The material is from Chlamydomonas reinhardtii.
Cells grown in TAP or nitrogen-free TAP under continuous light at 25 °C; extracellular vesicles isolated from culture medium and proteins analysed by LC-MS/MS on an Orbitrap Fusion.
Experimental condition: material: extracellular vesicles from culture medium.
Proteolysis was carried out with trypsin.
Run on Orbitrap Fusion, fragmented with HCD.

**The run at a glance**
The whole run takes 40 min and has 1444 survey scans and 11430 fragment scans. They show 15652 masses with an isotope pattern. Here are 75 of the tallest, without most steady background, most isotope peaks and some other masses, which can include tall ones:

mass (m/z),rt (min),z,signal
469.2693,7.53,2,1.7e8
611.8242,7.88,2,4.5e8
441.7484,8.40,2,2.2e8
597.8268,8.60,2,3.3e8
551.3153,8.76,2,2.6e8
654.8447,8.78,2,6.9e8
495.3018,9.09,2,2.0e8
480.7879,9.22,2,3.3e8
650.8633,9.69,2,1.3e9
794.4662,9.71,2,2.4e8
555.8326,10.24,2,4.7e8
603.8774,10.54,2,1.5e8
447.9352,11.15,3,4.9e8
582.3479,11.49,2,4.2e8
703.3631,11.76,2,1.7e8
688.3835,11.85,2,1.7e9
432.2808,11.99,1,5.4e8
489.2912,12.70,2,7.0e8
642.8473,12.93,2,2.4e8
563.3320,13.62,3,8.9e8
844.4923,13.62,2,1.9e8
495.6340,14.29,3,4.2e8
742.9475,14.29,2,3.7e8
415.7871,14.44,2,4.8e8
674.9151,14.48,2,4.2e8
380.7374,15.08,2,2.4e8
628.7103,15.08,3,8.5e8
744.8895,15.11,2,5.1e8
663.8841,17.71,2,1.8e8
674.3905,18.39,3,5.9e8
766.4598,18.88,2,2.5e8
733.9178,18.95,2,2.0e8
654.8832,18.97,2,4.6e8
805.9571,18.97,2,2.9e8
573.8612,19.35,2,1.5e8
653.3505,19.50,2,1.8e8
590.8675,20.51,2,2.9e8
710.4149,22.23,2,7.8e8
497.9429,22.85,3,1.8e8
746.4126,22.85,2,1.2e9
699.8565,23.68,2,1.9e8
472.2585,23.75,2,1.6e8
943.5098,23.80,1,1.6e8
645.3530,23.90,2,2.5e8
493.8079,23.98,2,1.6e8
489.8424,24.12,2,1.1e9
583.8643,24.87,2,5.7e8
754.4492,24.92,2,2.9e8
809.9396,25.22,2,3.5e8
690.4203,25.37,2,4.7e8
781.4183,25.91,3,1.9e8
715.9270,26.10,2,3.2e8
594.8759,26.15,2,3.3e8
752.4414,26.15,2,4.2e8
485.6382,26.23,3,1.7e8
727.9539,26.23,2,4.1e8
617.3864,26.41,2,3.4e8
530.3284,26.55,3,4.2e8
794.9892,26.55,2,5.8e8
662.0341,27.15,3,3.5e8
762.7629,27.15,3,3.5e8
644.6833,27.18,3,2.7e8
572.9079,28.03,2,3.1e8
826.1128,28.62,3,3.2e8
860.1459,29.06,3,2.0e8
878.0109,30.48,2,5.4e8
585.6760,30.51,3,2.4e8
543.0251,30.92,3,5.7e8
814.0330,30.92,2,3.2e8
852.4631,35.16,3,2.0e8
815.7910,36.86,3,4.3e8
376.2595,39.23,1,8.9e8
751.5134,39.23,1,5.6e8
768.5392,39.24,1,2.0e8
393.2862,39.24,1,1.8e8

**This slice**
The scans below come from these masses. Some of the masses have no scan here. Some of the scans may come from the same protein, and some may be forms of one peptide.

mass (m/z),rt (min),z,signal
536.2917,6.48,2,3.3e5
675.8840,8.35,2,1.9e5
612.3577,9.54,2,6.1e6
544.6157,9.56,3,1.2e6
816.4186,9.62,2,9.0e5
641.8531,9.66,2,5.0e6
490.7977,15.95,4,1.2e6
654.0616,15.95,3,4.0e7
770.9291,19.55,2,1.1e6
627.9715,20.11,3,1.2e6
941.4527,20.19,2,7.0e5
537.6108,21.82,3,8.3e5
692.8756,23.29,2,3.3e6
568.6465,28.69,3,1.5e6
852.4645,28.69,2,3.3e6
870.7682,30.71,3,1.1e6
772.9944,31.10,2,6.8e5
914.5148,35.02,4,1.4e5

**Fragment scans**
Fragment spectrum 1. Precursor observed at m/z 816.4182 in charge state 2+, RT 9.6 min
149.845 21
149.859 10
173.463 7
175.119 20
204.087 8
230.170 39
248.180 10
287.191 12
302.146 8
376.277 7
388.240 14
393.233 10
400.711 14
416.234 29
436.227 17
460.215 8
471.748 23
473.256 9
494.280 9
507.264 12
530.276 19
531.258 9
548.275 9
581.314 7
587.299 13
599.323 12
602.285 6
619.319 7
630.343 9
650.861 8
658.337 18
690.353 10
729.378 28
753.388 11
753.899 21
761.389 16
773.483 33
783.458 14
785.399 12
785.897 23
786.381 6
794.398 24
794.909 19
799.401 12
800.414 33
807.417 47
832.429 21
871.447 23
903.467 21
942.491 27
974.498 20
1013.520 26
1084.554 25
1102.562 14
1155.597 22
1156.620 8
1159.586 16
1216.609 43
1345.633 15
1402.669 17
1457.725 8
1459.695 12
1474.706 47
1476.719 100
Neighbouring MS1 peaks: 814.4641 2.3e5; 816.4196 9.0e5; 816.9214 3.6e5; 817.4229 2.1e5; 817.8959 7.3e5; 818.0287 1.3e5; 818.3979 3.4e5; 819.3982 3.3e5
Peak annotations:
* 175.12 = y1
* 548.28 = y6
* 619.32 = y7
* 690.35 = y8
* 761.39 = y9
* 832.43 = y10
* 903.47 = y11
* 974.50 = y12
* 1102.56 = y14
* 1159.59 = y15
* 1216.61 = y16
* 1345.63 = y17
* 287.19 = b1
* 416.23 = b2
* 473.26 = b3
* 530.28 = b4
* 587.30 = b5
* 658.34 = b6
* 729.38 = b7
* 800.41 = b8
* 871.45 = b9
* 942.49 = b10
* 1013.52 = b11
* 1084.55 = b12
* 1155.60 = b13
* 1457.73 = b17
* 302.15 = y3-NH3
* 460.22 = y5-NH3
* 531.26 = y6-NH3
* 602.29 = y7-NH3
* 388.24 = a2
* 630.34 = a6
* 807.42 = precursor-H2O^2
* 230.17 = whole tag
Assignment: (tmt)-GEGGGAAAAAAAAGTSGR [0.99]

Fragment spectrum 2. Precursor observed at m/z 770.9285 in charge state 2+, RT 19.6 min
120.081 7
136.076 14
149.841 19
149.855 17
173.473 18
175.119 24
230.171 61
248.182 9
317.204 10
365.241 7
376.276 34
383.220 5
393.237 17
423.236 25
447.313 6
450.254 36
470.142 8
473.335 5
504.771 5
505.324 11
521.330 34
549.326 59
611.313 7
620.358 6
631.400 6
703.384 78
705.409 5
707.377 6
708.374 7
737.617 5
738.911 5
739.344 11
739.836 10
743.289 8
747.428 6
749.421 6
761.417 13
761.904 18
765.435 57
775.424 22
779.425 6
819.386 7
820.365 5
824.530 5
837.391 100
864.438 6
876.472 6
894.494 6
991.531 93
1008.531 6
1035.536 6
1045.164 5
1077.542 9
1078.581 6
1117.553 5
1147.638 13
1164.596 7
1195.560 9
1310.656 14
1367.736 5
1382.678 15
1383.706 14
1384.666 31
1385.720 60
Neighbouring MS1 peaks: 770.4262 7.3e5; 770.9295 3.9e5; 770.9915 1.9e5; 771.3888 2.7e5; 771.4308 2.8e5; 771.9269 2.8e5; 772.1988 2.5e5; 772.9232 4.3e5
Peak annotations:
* 376.28 = y1
* 505.32 = y2
* 765.44 = y4
* 383.22 = y4^2
* 894.49 = y5
* 991.53 = y6
* 1147.64 = y8
* 393.24 = b1
* 450.25 = b2
* 549.33 = b3
* 775.42 = b5
* 1035.54 = b7
* 1164.60 = b8
* 747.43 = y4-H2O
* 876.47 = y5-H2O
* 365.24 = a1
* 521.33 = a3
* 761.42 = precursor-H2O^2
* 761.90 = precursor-NH3^2
* 136.08 = imm Y
* 230.17 = whole tag
Assignment: (tmt)-YGVPEPYEK(tmt) selected as M+1 [0.99]

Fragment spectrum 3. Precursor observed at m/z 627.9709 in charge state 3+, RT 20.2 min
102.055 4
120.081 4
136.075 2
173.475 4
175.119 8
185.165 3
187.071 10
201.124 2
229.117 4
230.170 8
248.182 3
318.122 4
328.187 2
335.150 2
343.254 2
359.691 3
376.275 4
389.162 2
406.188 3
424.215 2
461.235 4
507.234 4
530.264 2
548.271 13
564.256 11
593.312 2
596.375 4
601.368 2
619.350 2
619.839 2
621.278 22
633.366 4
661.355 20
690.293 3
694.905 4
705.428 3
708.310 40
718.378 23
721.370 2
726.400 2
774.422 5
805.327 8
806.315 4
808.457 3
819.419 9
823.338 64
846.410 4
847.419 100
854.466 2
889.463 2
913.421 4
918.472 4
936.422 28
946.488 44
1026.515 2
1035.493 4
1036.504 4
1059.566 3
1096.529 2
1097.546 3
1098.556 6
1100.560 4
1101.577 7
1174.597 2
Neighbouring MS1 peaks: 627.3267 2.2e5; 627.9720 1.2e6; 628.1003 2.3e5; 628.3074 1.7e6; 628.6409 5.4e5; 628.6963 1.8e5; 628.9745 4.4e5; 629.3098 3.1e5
Peak annotations:
* 175.12 = y1
* 335.15 = y2
* 406.19 = y3
* 507.23 = y4
* 564.26 = y5
* 621.28 = y6
* 708.31 = y7
* 823.34 = y8
* 936.42 = y9
* 1035.49 = y10
* 461.24 = b2
* 548.27 = b3
* 661.36 = b4
* 718.38 = b5
* 847.42 = b6
* 946.49 = b7
* 1059.57 = b8
* 1174.60 = b9
* 318.12 = y2-NH3
* 389.16 = y3-NH3
* 805.33 = y8-H2O
* 806.32 = y8-NH3
* 530.26 = b3-H2O
* 819.42 = a6
* 187.07 = GE internal
* 201.12 = SL internal
* 229.12 = EV internal
* 328.19 = VID internal
* 102.06 = imm E
* 230.17 = whole tag
* 1036.50 = y10 13C
Assignment: (tmt)-AC(cam)SLGEVIDSGGTAC(cam)R [0.99]

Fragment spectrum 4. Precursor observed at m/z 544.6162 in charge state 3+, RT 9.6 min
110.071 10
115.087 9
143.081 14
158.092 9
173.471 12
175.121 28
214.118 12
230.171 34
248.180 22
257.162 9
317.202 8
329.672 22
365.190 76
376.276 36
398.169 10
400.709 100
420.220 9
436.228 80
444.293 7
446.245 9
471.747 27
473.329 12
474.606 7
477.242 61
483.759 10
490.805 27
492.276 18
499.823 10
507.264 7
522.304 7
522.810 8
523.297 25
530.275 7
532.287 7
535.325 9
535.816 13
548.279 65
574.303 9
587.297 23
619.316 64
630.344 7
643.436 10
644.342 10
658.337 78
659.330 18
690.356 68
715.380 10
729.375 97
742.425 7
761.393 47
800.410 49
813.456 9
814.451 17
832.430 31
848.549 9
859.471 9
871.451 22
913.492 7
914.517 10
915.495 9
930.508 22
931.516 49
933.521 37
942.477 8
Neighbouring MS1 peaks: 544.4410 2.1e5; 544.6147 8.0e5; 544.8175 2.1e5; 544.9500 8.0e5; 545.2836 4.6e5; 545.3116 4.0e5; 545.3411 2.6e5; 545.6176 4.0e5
Same neutral mass as scan 1, in a different charge state and at about the same time. The peaks in common include that scan's b9, b10, y1, y6, y7, y8, y9 and y10.
Peak annotations:
* 175.12 = y1
* 420.22 = y4
* 477.24 = y5
* 548.28 = y6
* 619.32 = y7
* 690.36 = y8
* 761.39 = y9
* 832.43 = y10
* 530.28 = b4
* 587.30 = b5
* 658.34 = b6
* 729.38 = b7
* 800.41 = b8
* 871.45 = b9
* 942.48 = b10
* 158.09 = y1-NH3
* 630.34 = a6
* 115.09 = AA-CO internal
* 143.08 = AA internal
* 214.12 = AAA internal
* 230.17 = whole tag
Assignment: (tmt)-GEGGGAAAAAAAAGTSGR [0.99]

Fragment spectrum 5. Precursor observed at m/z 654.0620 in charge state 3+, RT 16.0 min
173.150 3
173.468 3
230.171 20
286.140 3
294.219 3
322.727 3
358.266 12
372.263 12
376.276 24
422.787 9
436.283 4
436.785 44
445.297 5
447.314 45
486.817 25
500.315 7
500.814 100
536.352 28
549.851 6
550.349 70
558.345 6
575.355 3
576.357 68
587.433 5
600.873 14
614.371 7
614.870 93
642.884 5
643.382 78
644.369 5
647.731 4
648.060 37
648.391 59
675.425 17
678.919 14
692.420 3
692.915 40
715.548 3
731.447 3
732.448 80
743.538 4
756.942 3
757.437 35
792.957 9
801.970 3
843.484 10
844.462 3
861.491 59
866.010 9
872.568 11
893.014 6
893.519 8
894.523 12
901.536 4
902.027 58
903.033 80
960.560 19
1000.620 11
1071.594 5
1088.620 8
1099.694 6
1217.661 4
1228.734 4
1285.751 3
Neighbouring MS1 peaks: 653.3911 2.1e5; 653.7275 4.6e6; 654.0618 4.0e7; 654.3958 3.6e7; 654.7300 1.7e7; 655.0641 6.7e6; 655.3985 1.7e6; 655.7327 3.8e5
Peak annotations:
* 376.28 = y1
* 447.31 = y2
* 576.36 = y3
* 675.43 = y4
* 732.45 = y5
* 861.49 = y6
* 960.56 = y7
* 1088.62 = y8
* 1217.66 = y9
* 587.43 = b1
* 294.22 = b1^2
* 322.73 = b2^2
* 372.26 = b3^2
* 872.57 = b4
* 436.79 = b4^2
* 1000.62 = b5
* 500.81 = b5^2
* 1099.69 = b6
* 550.35 = b6^2
* 1228.73 = b7
* 614.87 = b7^2
* 1285.75 = b8
* 643.38 = b8^2
* 692.92 = b9^2
* 757.44 = b10^2
* 792.96 = b11^2
* 358.27 = y1-H2O
* 558.35 = y3-H2O
* 843.48 = y6-H2O
* 844.46 = y6-NH3
* 1071.59 = y8-NH3
* 648.06 = precursor-H2O^3
* 648.39 = precursor-NH3^3
* 286.14 = GVE internal
* 230.17 = whole tag
Assignment: (tmt)-K(tmt)GVEQVEGVEAK(tmt) [0.99]

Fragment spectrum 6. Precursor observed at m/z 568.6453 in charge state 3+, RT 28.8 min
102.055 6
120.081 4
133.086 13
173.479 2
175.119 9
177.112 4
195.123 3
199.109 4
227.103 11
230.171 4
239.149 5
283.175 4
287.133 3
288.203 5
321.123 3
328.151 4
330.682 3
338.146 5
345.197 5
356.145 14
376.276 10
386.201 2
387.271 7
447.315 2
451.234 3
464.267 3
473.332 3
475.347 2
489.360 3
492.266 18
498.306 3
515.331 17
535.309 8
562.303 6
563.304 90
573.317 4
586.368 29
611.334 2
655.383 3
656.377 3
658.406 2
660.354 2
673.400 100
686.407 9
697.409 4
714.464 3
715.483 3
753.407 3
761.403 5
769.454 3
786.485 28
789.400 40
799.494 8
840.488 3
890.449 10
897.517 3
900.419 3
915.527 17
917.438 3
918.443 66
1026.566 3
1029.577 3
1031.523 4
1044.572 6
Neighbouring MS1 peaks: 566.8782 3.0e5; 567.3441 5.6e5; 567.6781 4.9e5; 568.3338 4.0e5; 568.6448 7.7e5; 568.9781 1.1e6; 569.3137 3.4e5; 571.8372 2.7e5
Peak annotations:
* 175.12 = y1
* 288.20 = y2
* 387.27 = y3
* 515.33 = y4
* 586.37 = y5
* 673.40 = y6
* 786.49 = y7
* 915.53 = y8
* 1044.57 = y9
* 345.20 = b1
* 492.27 = b2
* 563.30 = b3
* 660.35 = b4
* 789.40 = b5
* 918.44 = b6
* 1031.52 = b7
* 498.31 = y4-NH3
* 655.38 = y6-H2O
* 656.38 = y6-NH3
* 769.45 = y7-NH3
* 897.52 = y8-H2O
* 1026.57 = y9-H2O
* 464.27 = a2
* 535.31 = a3
* 761.40 = a5
* 890.45 = a6
* 199.11 = PE-CO internal
* 227.10 = PE internal
* 287.13 = SAQ internal
* 356.15 = PEE internal
* 102.06 = imm E
* 120.08 = imm F
* 230.17 = whole tag
Assignment: (tmt)-DFAPEEISAQVLR [0.99]

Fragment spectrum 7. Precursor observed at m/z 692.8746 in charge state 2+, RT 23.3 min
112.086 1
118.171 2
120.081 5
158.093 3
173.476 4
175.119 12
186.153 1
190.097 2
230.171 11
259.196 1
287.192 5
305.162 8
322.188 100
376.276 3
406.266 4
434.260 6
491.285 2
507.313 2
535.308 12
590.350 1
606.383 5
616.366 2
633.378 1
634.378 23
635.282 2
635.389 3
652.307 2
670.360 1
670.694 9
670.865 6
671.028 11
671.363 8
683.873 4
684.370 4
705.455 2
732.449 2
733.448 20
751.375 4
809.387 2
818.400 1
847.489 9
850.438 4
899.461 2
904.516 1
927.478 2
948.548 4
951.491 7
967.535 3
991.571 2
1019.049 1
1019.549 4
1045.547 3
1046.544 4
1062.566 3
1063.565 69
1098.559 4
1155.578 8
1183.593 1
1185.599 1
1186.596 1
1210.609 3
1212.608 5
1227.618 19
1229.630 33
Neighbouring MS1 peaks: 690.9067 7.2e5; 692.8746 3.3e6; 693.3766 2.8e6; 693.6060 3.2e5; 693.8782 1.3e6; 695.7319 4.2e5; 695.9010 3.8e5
Peak annotations:
* 175.12 = y1
* 322.19 = y2
* 652.31 = y5
* 751.38 = y6
* 850.44 = y7
* 951.49 = y8
* 1098.56 = y9
* 287.19 = b1
* 434.26 = b2
* 535.31 = b3
* 634.38 = b4
* 733.45 = b5
* 847.49 = b6
* 1063.57 = b8
* 158.09 = y1-NH3
* 305.16 = y2-NH3
* 635.28 = y5-NH3
* 616.37 = b4-H2O
* 1045.55 = b8-H2O
* 1046.54 = b8-NH3
* 259.20 = a1
* 406.27 = a2
* 507.31 = a3
* 606.38 = a4
* 705.46 = a5
* 683.87 = precursor-H2O^2
* 112.09 = imm R-NH3
* 120.08 = imm F
* 230.17 = whole tag
* 684.37 = precursor-H2O^2 13C
Assignment: (tmt)-GFTVVNTDFR [0.99]

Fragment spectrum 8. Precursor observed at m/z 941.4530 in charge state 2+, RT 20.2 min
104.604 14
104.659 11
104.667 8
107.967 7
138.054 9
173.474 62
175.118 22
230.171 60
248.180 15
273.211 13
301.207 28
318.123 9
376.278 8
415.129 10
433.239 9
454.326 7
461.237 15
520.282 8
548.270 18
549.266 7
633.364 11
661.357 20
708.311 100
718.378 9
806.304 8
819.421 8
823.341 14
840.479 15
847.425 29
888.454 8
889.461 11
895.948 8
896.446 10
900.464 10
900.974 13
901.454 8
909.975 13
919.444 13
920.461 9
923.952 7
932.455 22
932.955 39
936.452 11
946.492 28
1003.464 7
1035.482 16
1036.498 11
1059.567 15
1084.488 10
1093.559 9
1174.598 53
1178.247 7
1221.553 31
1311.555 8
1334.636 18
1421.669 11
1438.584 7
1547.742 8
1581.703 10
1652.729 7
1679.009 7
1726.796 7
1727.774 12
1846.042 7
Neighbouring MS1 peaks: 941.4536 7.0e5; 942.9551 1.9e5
Same neutral mass as scan 3, in a different charge state and at about the same time. Shared peaks include scan 3's b6, b7, b8, b9, y1, y7, y8 and y10.
Peak annotations:
* 175.12 = y1
* 708.31 = y7
* 823.34 = y8
* 1035.48 = y10
* 1221.55 = y12
* 1334.64 = y13
* 1421.67 = y14
* 1581.70 = y15
* 301.21 = b1
* 461.24 = b2
* 548.27 = b3
* 661.36 = b4
* 718.38 = b5
* 847.43 = b6
* 946.49 = b7
* 1059.57 = b8
* 1174.60 = b9
* 1547.74 = b14
* 318.12 = y2-NH3
* 806.30 = y8-NH3
* 273.21 = a1
* 433.24 = a2
* 520.28 = a3
* 633.36 = a4
* 819.42 = a6
* 932.46 = precursor-H2O^2
* 932.96 = precursor-NH3^2
* 230.17 = whole tag
Assignment: (tmt)-AC(cam)SLGEVIDSGGTAC(cam)R [0.99]

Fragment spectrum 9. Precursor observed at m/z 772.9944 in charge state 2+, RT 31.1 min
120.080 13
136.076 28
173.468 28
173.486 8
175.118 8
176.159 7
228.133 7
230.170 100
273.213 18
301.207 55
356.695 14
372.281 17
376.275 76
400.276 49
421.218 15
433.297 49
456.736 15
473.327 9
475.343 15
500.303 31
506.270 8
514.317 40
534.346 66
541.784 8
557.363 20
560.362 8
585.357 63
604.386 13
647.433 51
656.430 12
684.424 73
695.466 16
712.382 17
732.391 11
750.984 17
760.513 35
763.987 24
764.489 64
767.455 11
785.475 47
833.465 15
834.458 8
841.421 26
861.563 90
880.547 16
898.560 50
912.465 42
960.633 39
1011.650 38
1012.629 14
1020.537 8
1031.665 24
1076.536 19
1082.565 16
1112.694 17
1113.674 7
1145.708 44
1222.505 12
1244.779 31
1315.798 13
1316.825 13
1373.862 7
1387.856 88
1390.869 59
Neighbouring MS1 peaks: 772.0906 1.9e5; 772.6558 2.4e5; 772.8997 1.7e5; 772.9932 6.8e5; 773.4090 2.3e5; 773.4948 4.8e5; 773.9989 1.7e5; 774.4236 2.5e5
Peak annotations:
* 376.28 = y1
* 433.30 = y2
* 534.35 = y3
* 647.43 = y4
* 760.51 = y5
* 861.56 = y6
* 960.63 = y7
* 1031.67 = y8
* 1145.71 = y9
* 1244.78 = y10
* 301.21 = b1
* 400.28 = b2
* 514.32 = b3
* 585.36 = b4
* 684.42 = b5
* 785.48 = b6
* 898.56 = b7
* 1011.65 = b8
* 1112.69 = b9
* 767.46 = b6-H2O
* 880.55 = b7-H2O
* 273.21 = a1
* 372.28 = a2
* 557.36 = a4
* 656.43 = a5
* 763.99 = precursor-H2O^2
* 764.49 = precursor-NH3^2
* 230.17 = whole tag
Assignment: (tmt)-AVNAVTLLTGK(tmt) [0.99]

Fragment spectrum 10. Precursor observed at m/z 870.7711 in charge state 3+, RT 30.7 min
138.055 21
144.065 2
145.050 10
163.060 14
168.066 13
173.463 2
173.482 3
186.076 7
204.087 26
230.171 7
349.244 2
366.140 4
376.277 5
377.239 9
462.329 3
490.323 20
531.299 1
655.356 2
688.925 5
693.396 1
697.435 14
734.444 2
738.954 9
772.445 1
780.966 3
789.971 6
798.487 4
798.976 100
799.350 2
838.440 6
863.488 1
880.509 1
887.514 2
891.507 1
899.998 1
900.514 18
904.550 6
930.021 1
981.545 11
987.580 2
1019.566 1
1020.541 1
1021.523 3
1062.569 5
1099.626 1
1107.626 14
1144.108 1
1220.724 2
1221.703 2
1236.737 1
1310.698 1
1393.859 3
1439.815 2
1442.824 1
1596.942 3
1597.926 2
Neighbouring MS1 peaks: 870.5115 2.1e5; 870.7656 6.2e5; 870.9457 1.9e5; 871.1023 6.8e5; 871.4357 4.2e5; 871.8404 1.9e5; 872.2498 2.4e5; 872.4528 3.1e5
Peak annotations:
* 376.28 = y1
* 377.24 = b1
* 490.32 = b2
* 734.44 = b4
* 904.55 = b6
* 887.51 = y6-NH3
* 349.24 = a1
* 462.33 = a2
* 138.06 = oxonium HexNAc fragment
* 144.07 = oxonium HexNAc fragment
* 168.07 = oxonium HexNAc-2H2O
* 186.08 = oxonium HexNAc-H2O
* 204.09 = oxonium HexNAc
* 366.14 = oxonium HexHexNAc
* 697.44 = Y0^2
* 798.98 = Y1^2
* 900.51 = Y2^2
* 981.55 = Y3^2
* 1062.57 = Y4^2
* 1393.86 = Y0
* 1596.94 = Y1
* 230.17 = whole tag
Assignment: (tmt)-FIPFGLN(HexNAc2Hex5)K(tmt) [0.90]

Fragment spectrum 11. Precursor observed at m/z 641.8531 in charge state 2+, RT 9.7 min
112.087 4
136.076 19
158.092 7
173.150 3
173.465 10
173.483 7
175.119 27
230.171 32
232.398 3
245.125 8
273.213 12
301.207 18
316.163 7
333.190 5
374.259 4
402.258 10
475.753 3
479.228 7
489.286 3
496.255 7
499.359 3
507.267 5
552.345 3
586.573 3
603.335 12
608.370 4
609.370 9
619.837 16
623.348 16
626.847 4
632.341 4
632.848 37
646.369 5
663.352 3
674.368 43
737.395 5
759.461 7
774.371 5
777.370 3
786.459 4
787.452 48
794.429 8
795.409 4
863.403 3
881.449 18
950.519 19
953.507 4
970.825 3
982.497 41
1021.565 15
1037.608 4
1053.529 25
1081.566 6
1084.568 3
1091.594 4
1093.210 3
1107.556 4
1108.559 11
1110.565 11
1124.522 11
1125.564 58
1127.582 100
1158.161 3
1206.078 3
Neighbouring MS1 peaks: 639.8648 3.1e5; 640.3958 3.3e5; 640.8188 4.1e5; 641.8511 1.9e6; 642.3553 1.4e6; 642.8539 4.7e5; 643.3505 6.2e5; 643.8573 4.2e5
Peak annotations:
* 175.12 = y1
* 333.19 = y3
* 496.26 = y4
* 737.40 = y7
* 794.43 = y8
* 881.45 = y9
* 982.50 = y10
* 301.21 = b1
* 402.26 = b2
* 489.29 = b3
* 603.34 = b5
* 674.37 = b6
* 787.45 = b7
* 950.52 = b8
* 1021.57 = b9
* 158.09 = y1-NH3
* 245.13 = y2-NH3
* 316.16 = y3-NH3
* 479.23 = y4-NH3
* 663.35 = y6-NH3
* 273.21 = a1
* 374.26 = a2
* 646.37 = a6
* 759.46 = a7
* 632.85 = precursor-H2O^2
* 112.09 = imm R-NH3
* 136.08 = imm Y
* 230.17 = whole tag
Assignment: (tmt)-ATSGGAIYASR [0.99]

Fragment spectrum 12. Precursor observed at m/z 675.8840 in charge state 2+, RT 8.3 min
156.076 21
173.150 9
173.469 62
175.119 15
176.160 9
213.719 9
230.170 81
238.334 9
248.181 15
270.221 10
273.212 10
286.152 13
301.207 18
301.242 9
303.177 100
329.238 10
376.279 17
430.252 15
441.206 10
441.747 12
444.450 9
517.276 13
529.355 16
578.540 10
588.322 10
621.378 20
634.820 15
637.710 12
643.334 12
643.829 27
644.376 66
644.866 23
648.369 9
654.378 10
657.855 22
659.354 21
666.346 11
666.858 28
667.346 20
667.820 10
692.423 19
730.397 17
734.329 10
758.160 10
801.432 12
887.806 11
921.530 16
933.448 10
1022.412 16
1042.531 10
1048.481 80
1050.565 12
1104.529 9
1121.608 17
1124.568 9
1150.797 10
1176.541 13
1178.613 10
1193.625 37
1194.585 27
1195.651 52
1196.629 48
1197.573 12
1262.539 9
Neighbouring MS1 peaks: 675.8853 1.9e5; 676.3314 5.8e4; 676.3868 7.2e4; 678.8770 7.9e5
Peak annotations:
* 376.28 = y1
* 621.38 = y4
* 692.42 = y5
* 921.53 = y8
* 1050.57 = y9
* 301.21 = b1
* 430.25 = b2
* 517.28 = b3
* 588.32 = b4
* 659.35 = b5
* 730.40 = b6
* 801.43 = b7
* 273.21 = a1
* 230.17 = whole tag
Assignment: (tmt)-AESAAAASSK(tmt) [0.95]

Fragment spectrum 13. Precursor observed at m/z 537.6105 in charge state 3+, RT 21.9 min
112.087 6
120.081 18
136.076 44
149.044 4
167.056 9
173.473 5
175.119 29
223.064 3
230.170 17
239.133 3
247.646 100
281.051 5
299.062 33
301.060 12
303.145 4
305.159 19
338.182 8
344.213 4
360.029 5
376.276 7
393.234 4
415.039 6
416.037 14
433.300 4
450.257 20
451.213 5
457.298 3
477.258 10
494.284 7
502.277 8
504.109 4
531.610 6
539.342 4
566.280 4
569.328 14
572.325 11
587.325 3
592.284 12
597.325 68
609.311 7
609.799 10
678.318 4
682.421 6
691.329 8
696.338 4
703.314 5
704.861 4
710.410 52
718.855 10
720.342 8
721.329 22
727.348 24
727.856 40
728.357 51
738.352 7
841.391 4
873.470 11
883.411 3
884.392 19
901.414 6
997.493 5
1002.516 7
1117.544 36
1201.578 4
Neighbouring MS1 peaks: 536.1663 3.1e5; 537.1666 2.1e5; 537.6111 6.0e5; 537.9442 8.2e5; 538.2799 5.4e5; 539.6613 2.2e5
Peak annotations:
* 175.12 = y1
* 494.28 = y3
* 247.65 = y3^2
* 609.31 = y4
* 305.16 = y4^2
* 738.35 = y5
* 901.41 = y6
* 451.21 = y6^2
* 609.80 = y9^2
* 393.23 = b1
* 450.26 = b2
* 597.33 = b3
* 710.41 = b4
* 873.47 = b5
* 1002.52 = b6
* 1117.54 = b7
* 718.86 = b9^2
* 477.26 = y3-NH3
* 239.13 = y3-NH3^2
* 592.28 = y4-NH3
* 720.34 = y5-H2O
* 721.33 = y5-NH3
* 883.41 = y6-H2O
* 884.39 = y6-NH3
* 569.33 = a3
* 531.61 = precursor-H2O^3
* 112.09 = imm R-NH3
* 120.08 = imm F
* 136.08 = imm Y
* 230.17 = whole tag
Assignment: (tmt)-YGFLYEDYRR [0.99]

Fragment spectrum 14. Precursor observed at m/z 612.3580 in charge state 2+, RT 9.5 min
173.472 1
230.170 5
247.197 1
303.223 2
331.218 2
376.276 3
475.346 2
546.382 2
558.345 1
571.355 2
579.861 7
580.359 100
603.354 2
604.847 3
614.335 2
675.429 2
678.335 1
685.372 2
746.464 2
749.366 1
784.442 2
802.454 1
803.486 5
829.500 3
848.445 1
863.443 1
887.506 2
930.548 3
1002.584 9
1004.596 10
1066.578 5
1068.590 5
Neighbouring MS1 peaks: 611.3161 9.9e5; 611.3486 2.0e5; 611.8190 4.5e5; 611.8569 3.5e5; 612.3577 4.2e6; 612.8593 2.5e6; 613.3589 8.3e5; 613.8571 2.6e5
Peak annotations:
* 376.28 = y1
* 475.35 = y2
* 546.38 = y3
* 675.43 = y4
* 746.46 = y5
* 331.22 = b1
* 678.34 = b4
* 749.37 = b5
* 848.45 = b6
* 829.50 = y6-CH4SO
* 614.34 = b4-CH4SO
* 685.37 = b5-CH4SO
* 784.44 = b6-CH4SO
* 303.22 = a1
* 580.36 = precursor-CH4SO^2
* 603.35 = precursor-H2O^2
* 230.17 = whole tag
Assignment: (tmt)-TM(ox)AEAVK(tmt) [0.90]

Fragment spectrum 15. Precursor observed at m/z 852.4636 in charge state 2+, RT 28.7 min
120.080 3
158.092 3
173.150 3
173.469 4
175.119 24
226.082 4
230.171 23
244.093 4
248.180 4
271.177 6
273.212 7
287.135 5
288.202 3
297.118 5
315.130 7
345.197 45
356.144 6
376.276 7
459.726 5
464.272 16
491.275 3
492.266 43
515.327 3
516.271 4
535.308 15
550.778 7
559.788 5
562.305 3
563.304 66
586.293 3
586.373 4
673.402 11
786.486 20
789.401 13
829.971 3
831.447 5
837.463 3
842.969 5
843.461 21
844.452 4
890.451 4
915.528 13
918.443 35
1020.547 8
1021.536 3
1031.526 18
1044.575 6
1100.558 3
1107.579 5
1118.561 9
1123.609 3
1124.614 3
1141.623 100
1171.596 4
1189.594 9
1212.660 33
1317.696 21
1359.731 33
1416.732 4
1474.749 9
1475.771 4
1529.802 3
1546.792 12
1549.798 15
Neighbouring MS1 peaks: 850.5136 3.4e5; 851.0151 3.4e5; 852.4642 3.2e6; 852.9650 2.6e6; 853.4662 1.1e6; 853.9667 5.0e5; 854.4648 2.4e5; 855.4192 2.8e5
Same neutral mass as scan 6, at another charge and at about the same time. Recurring here: that scan's y1, y2, y4, y5, y6, y7, y8 and y9.
Peak annotations:
* 175.12 = y1
* 288.20 = y2
* 515.33 = y4
* 586.37 = y5
* 673.40 = y6
* 786.49 = y7
* 915.53 = y8
* 1044.58 = y9
* 1141.62 = y10
* 1212.66 = y11
* 1359.73 = y12
* 345.20 = b1
* 492.27 = b2
* 563.30 = b3
* 789.40 = b5
* 918.44 = b6
* 1031.53 = b7
* 1118.56 = b8
* 1189.59 = b9
* 1416.73 = b11
* 1529.80 = b12
* 158.09 = y1-NH3
* 271.18 = y2-NH3
* 1123.61 = y10-H2O
* 562.31 = y10-H2O^2
* 1100.56 = b8-H2O
* 1171.60 = b9-H2O
* 464.27 = a2
* 535.31 = a3
* 890.45 = a6
* 843.46 = precursor-H2O^2
* 287.14 = SAQ internal
* 356.14 = PEE internal
* 120.08 = imm F
* 230.17 = whole tag
* 1124.61 = y10-H2O 13C
Assignment: (tmt)-DFAPEEISAQVLR [0.99]

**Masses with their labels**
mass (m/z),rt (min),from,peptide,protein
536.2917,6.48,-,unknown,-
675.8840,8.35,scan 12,(tmt)-AESAAAASSK(tmt),EF-hand domain-containing protein (A0A2K3E7D7)
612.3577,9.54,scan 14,(tmt)-TM(ox)AEAVK(tmt),NAD(P)H dehydrogenase (quinone) (Q19VH5)
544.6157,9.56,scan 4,(tmt)-GEGGGAAAAAAAAGTSGR,EF-hand domain-containing protein (A0A2K3E7D7)
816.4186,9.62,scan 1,(tmt)-GEGGGAAAAAAAAGTSGR,EF-hand domain-containing protein (A0A2K3E7D7)
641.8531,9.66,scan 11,(tmt)-ATSGGAIYASR,EF-hand domain-containing protein (A0A2K3E7D7)
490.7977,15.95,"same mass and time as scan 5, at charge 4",(tmt)-K(tmt)GVEQVEGVEAK(tmt),NAD(P)H dehydrogenase (quinone) (Q19VH5)
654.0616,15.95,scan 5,(tmt)-K(tmt)GVEQVEGVEAK(tmt),NAD(P)H dehydrogenase (quinone) (Q19VH5)
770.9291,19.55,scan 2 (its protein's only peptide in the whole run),(tmt)-YGVPEPYEK(tmt) selected as M+1,Adenylosuccinate lyase (A0A2K3CZ88) (rests on one peptide)
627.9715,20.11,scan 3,(tmt)-AC(cam)SLGEVIDSGGTAC(cam)R,EF-hand domain-containing protein (A0A2K3E7D7)
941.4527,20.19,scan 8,(tmt)-AC(cam)SLGEVIDSGGTAC(cam)R,EF-hand domain-containing protein (A0A2K3E7D7)
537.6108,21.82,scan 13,(tmt)-YGFLYEDYRR,EF-hand domain-containing protein (A0A2K3E7D7)
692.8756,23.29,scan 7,(tmt)-GFTVVNTDFR,EF-hand domain-containing protein (A0A2K3E7D7)
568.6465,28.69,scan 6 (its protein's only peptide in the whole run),(tmt)-DFAPEEISAQVLR,Uncharacterized protein (A8HYV3) (rests on one peptide)
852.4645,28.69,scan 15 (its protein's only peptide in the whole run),(tmt)-DFAPEEISAQVLR,Uncharacterized protein (A8HYV3) (rests on one peptide)
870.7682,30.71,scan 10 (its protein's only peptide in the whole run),(tmt)-FIPFGLN(HexNAc2Hex5)K(tmt),Peptidase M20 dimerisation domain-containing protein (A8IKB4) (rests on one peptide)
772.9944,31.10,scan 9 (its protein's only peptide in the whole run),(tmt)-AVNAVTLLTGK(tmt),Right handed beta helix domain-containing protein (A0A2K3DCU8) (rests on one peptide)
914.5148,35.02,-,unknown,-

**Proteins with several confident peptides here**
- Scans 1, 3, 4, 7, 8, 11, 12 and 13: 6 peptides of EF-hand domain-containing protein (CHLRE_01g040850v5, A0A2K3E7D7). These scans cover residues 58-67, 462-472, 681-696, 1147-1164, 1481-1490 and 1645-1654 of its 2022 residues.
- Scans 5 and 14: 2 peptides of NAD(P)H dehydrogenase (quinone) (CHLRE_10g456100v5, Q19VH5). These scans cover residues 17-35 of its 201 residues.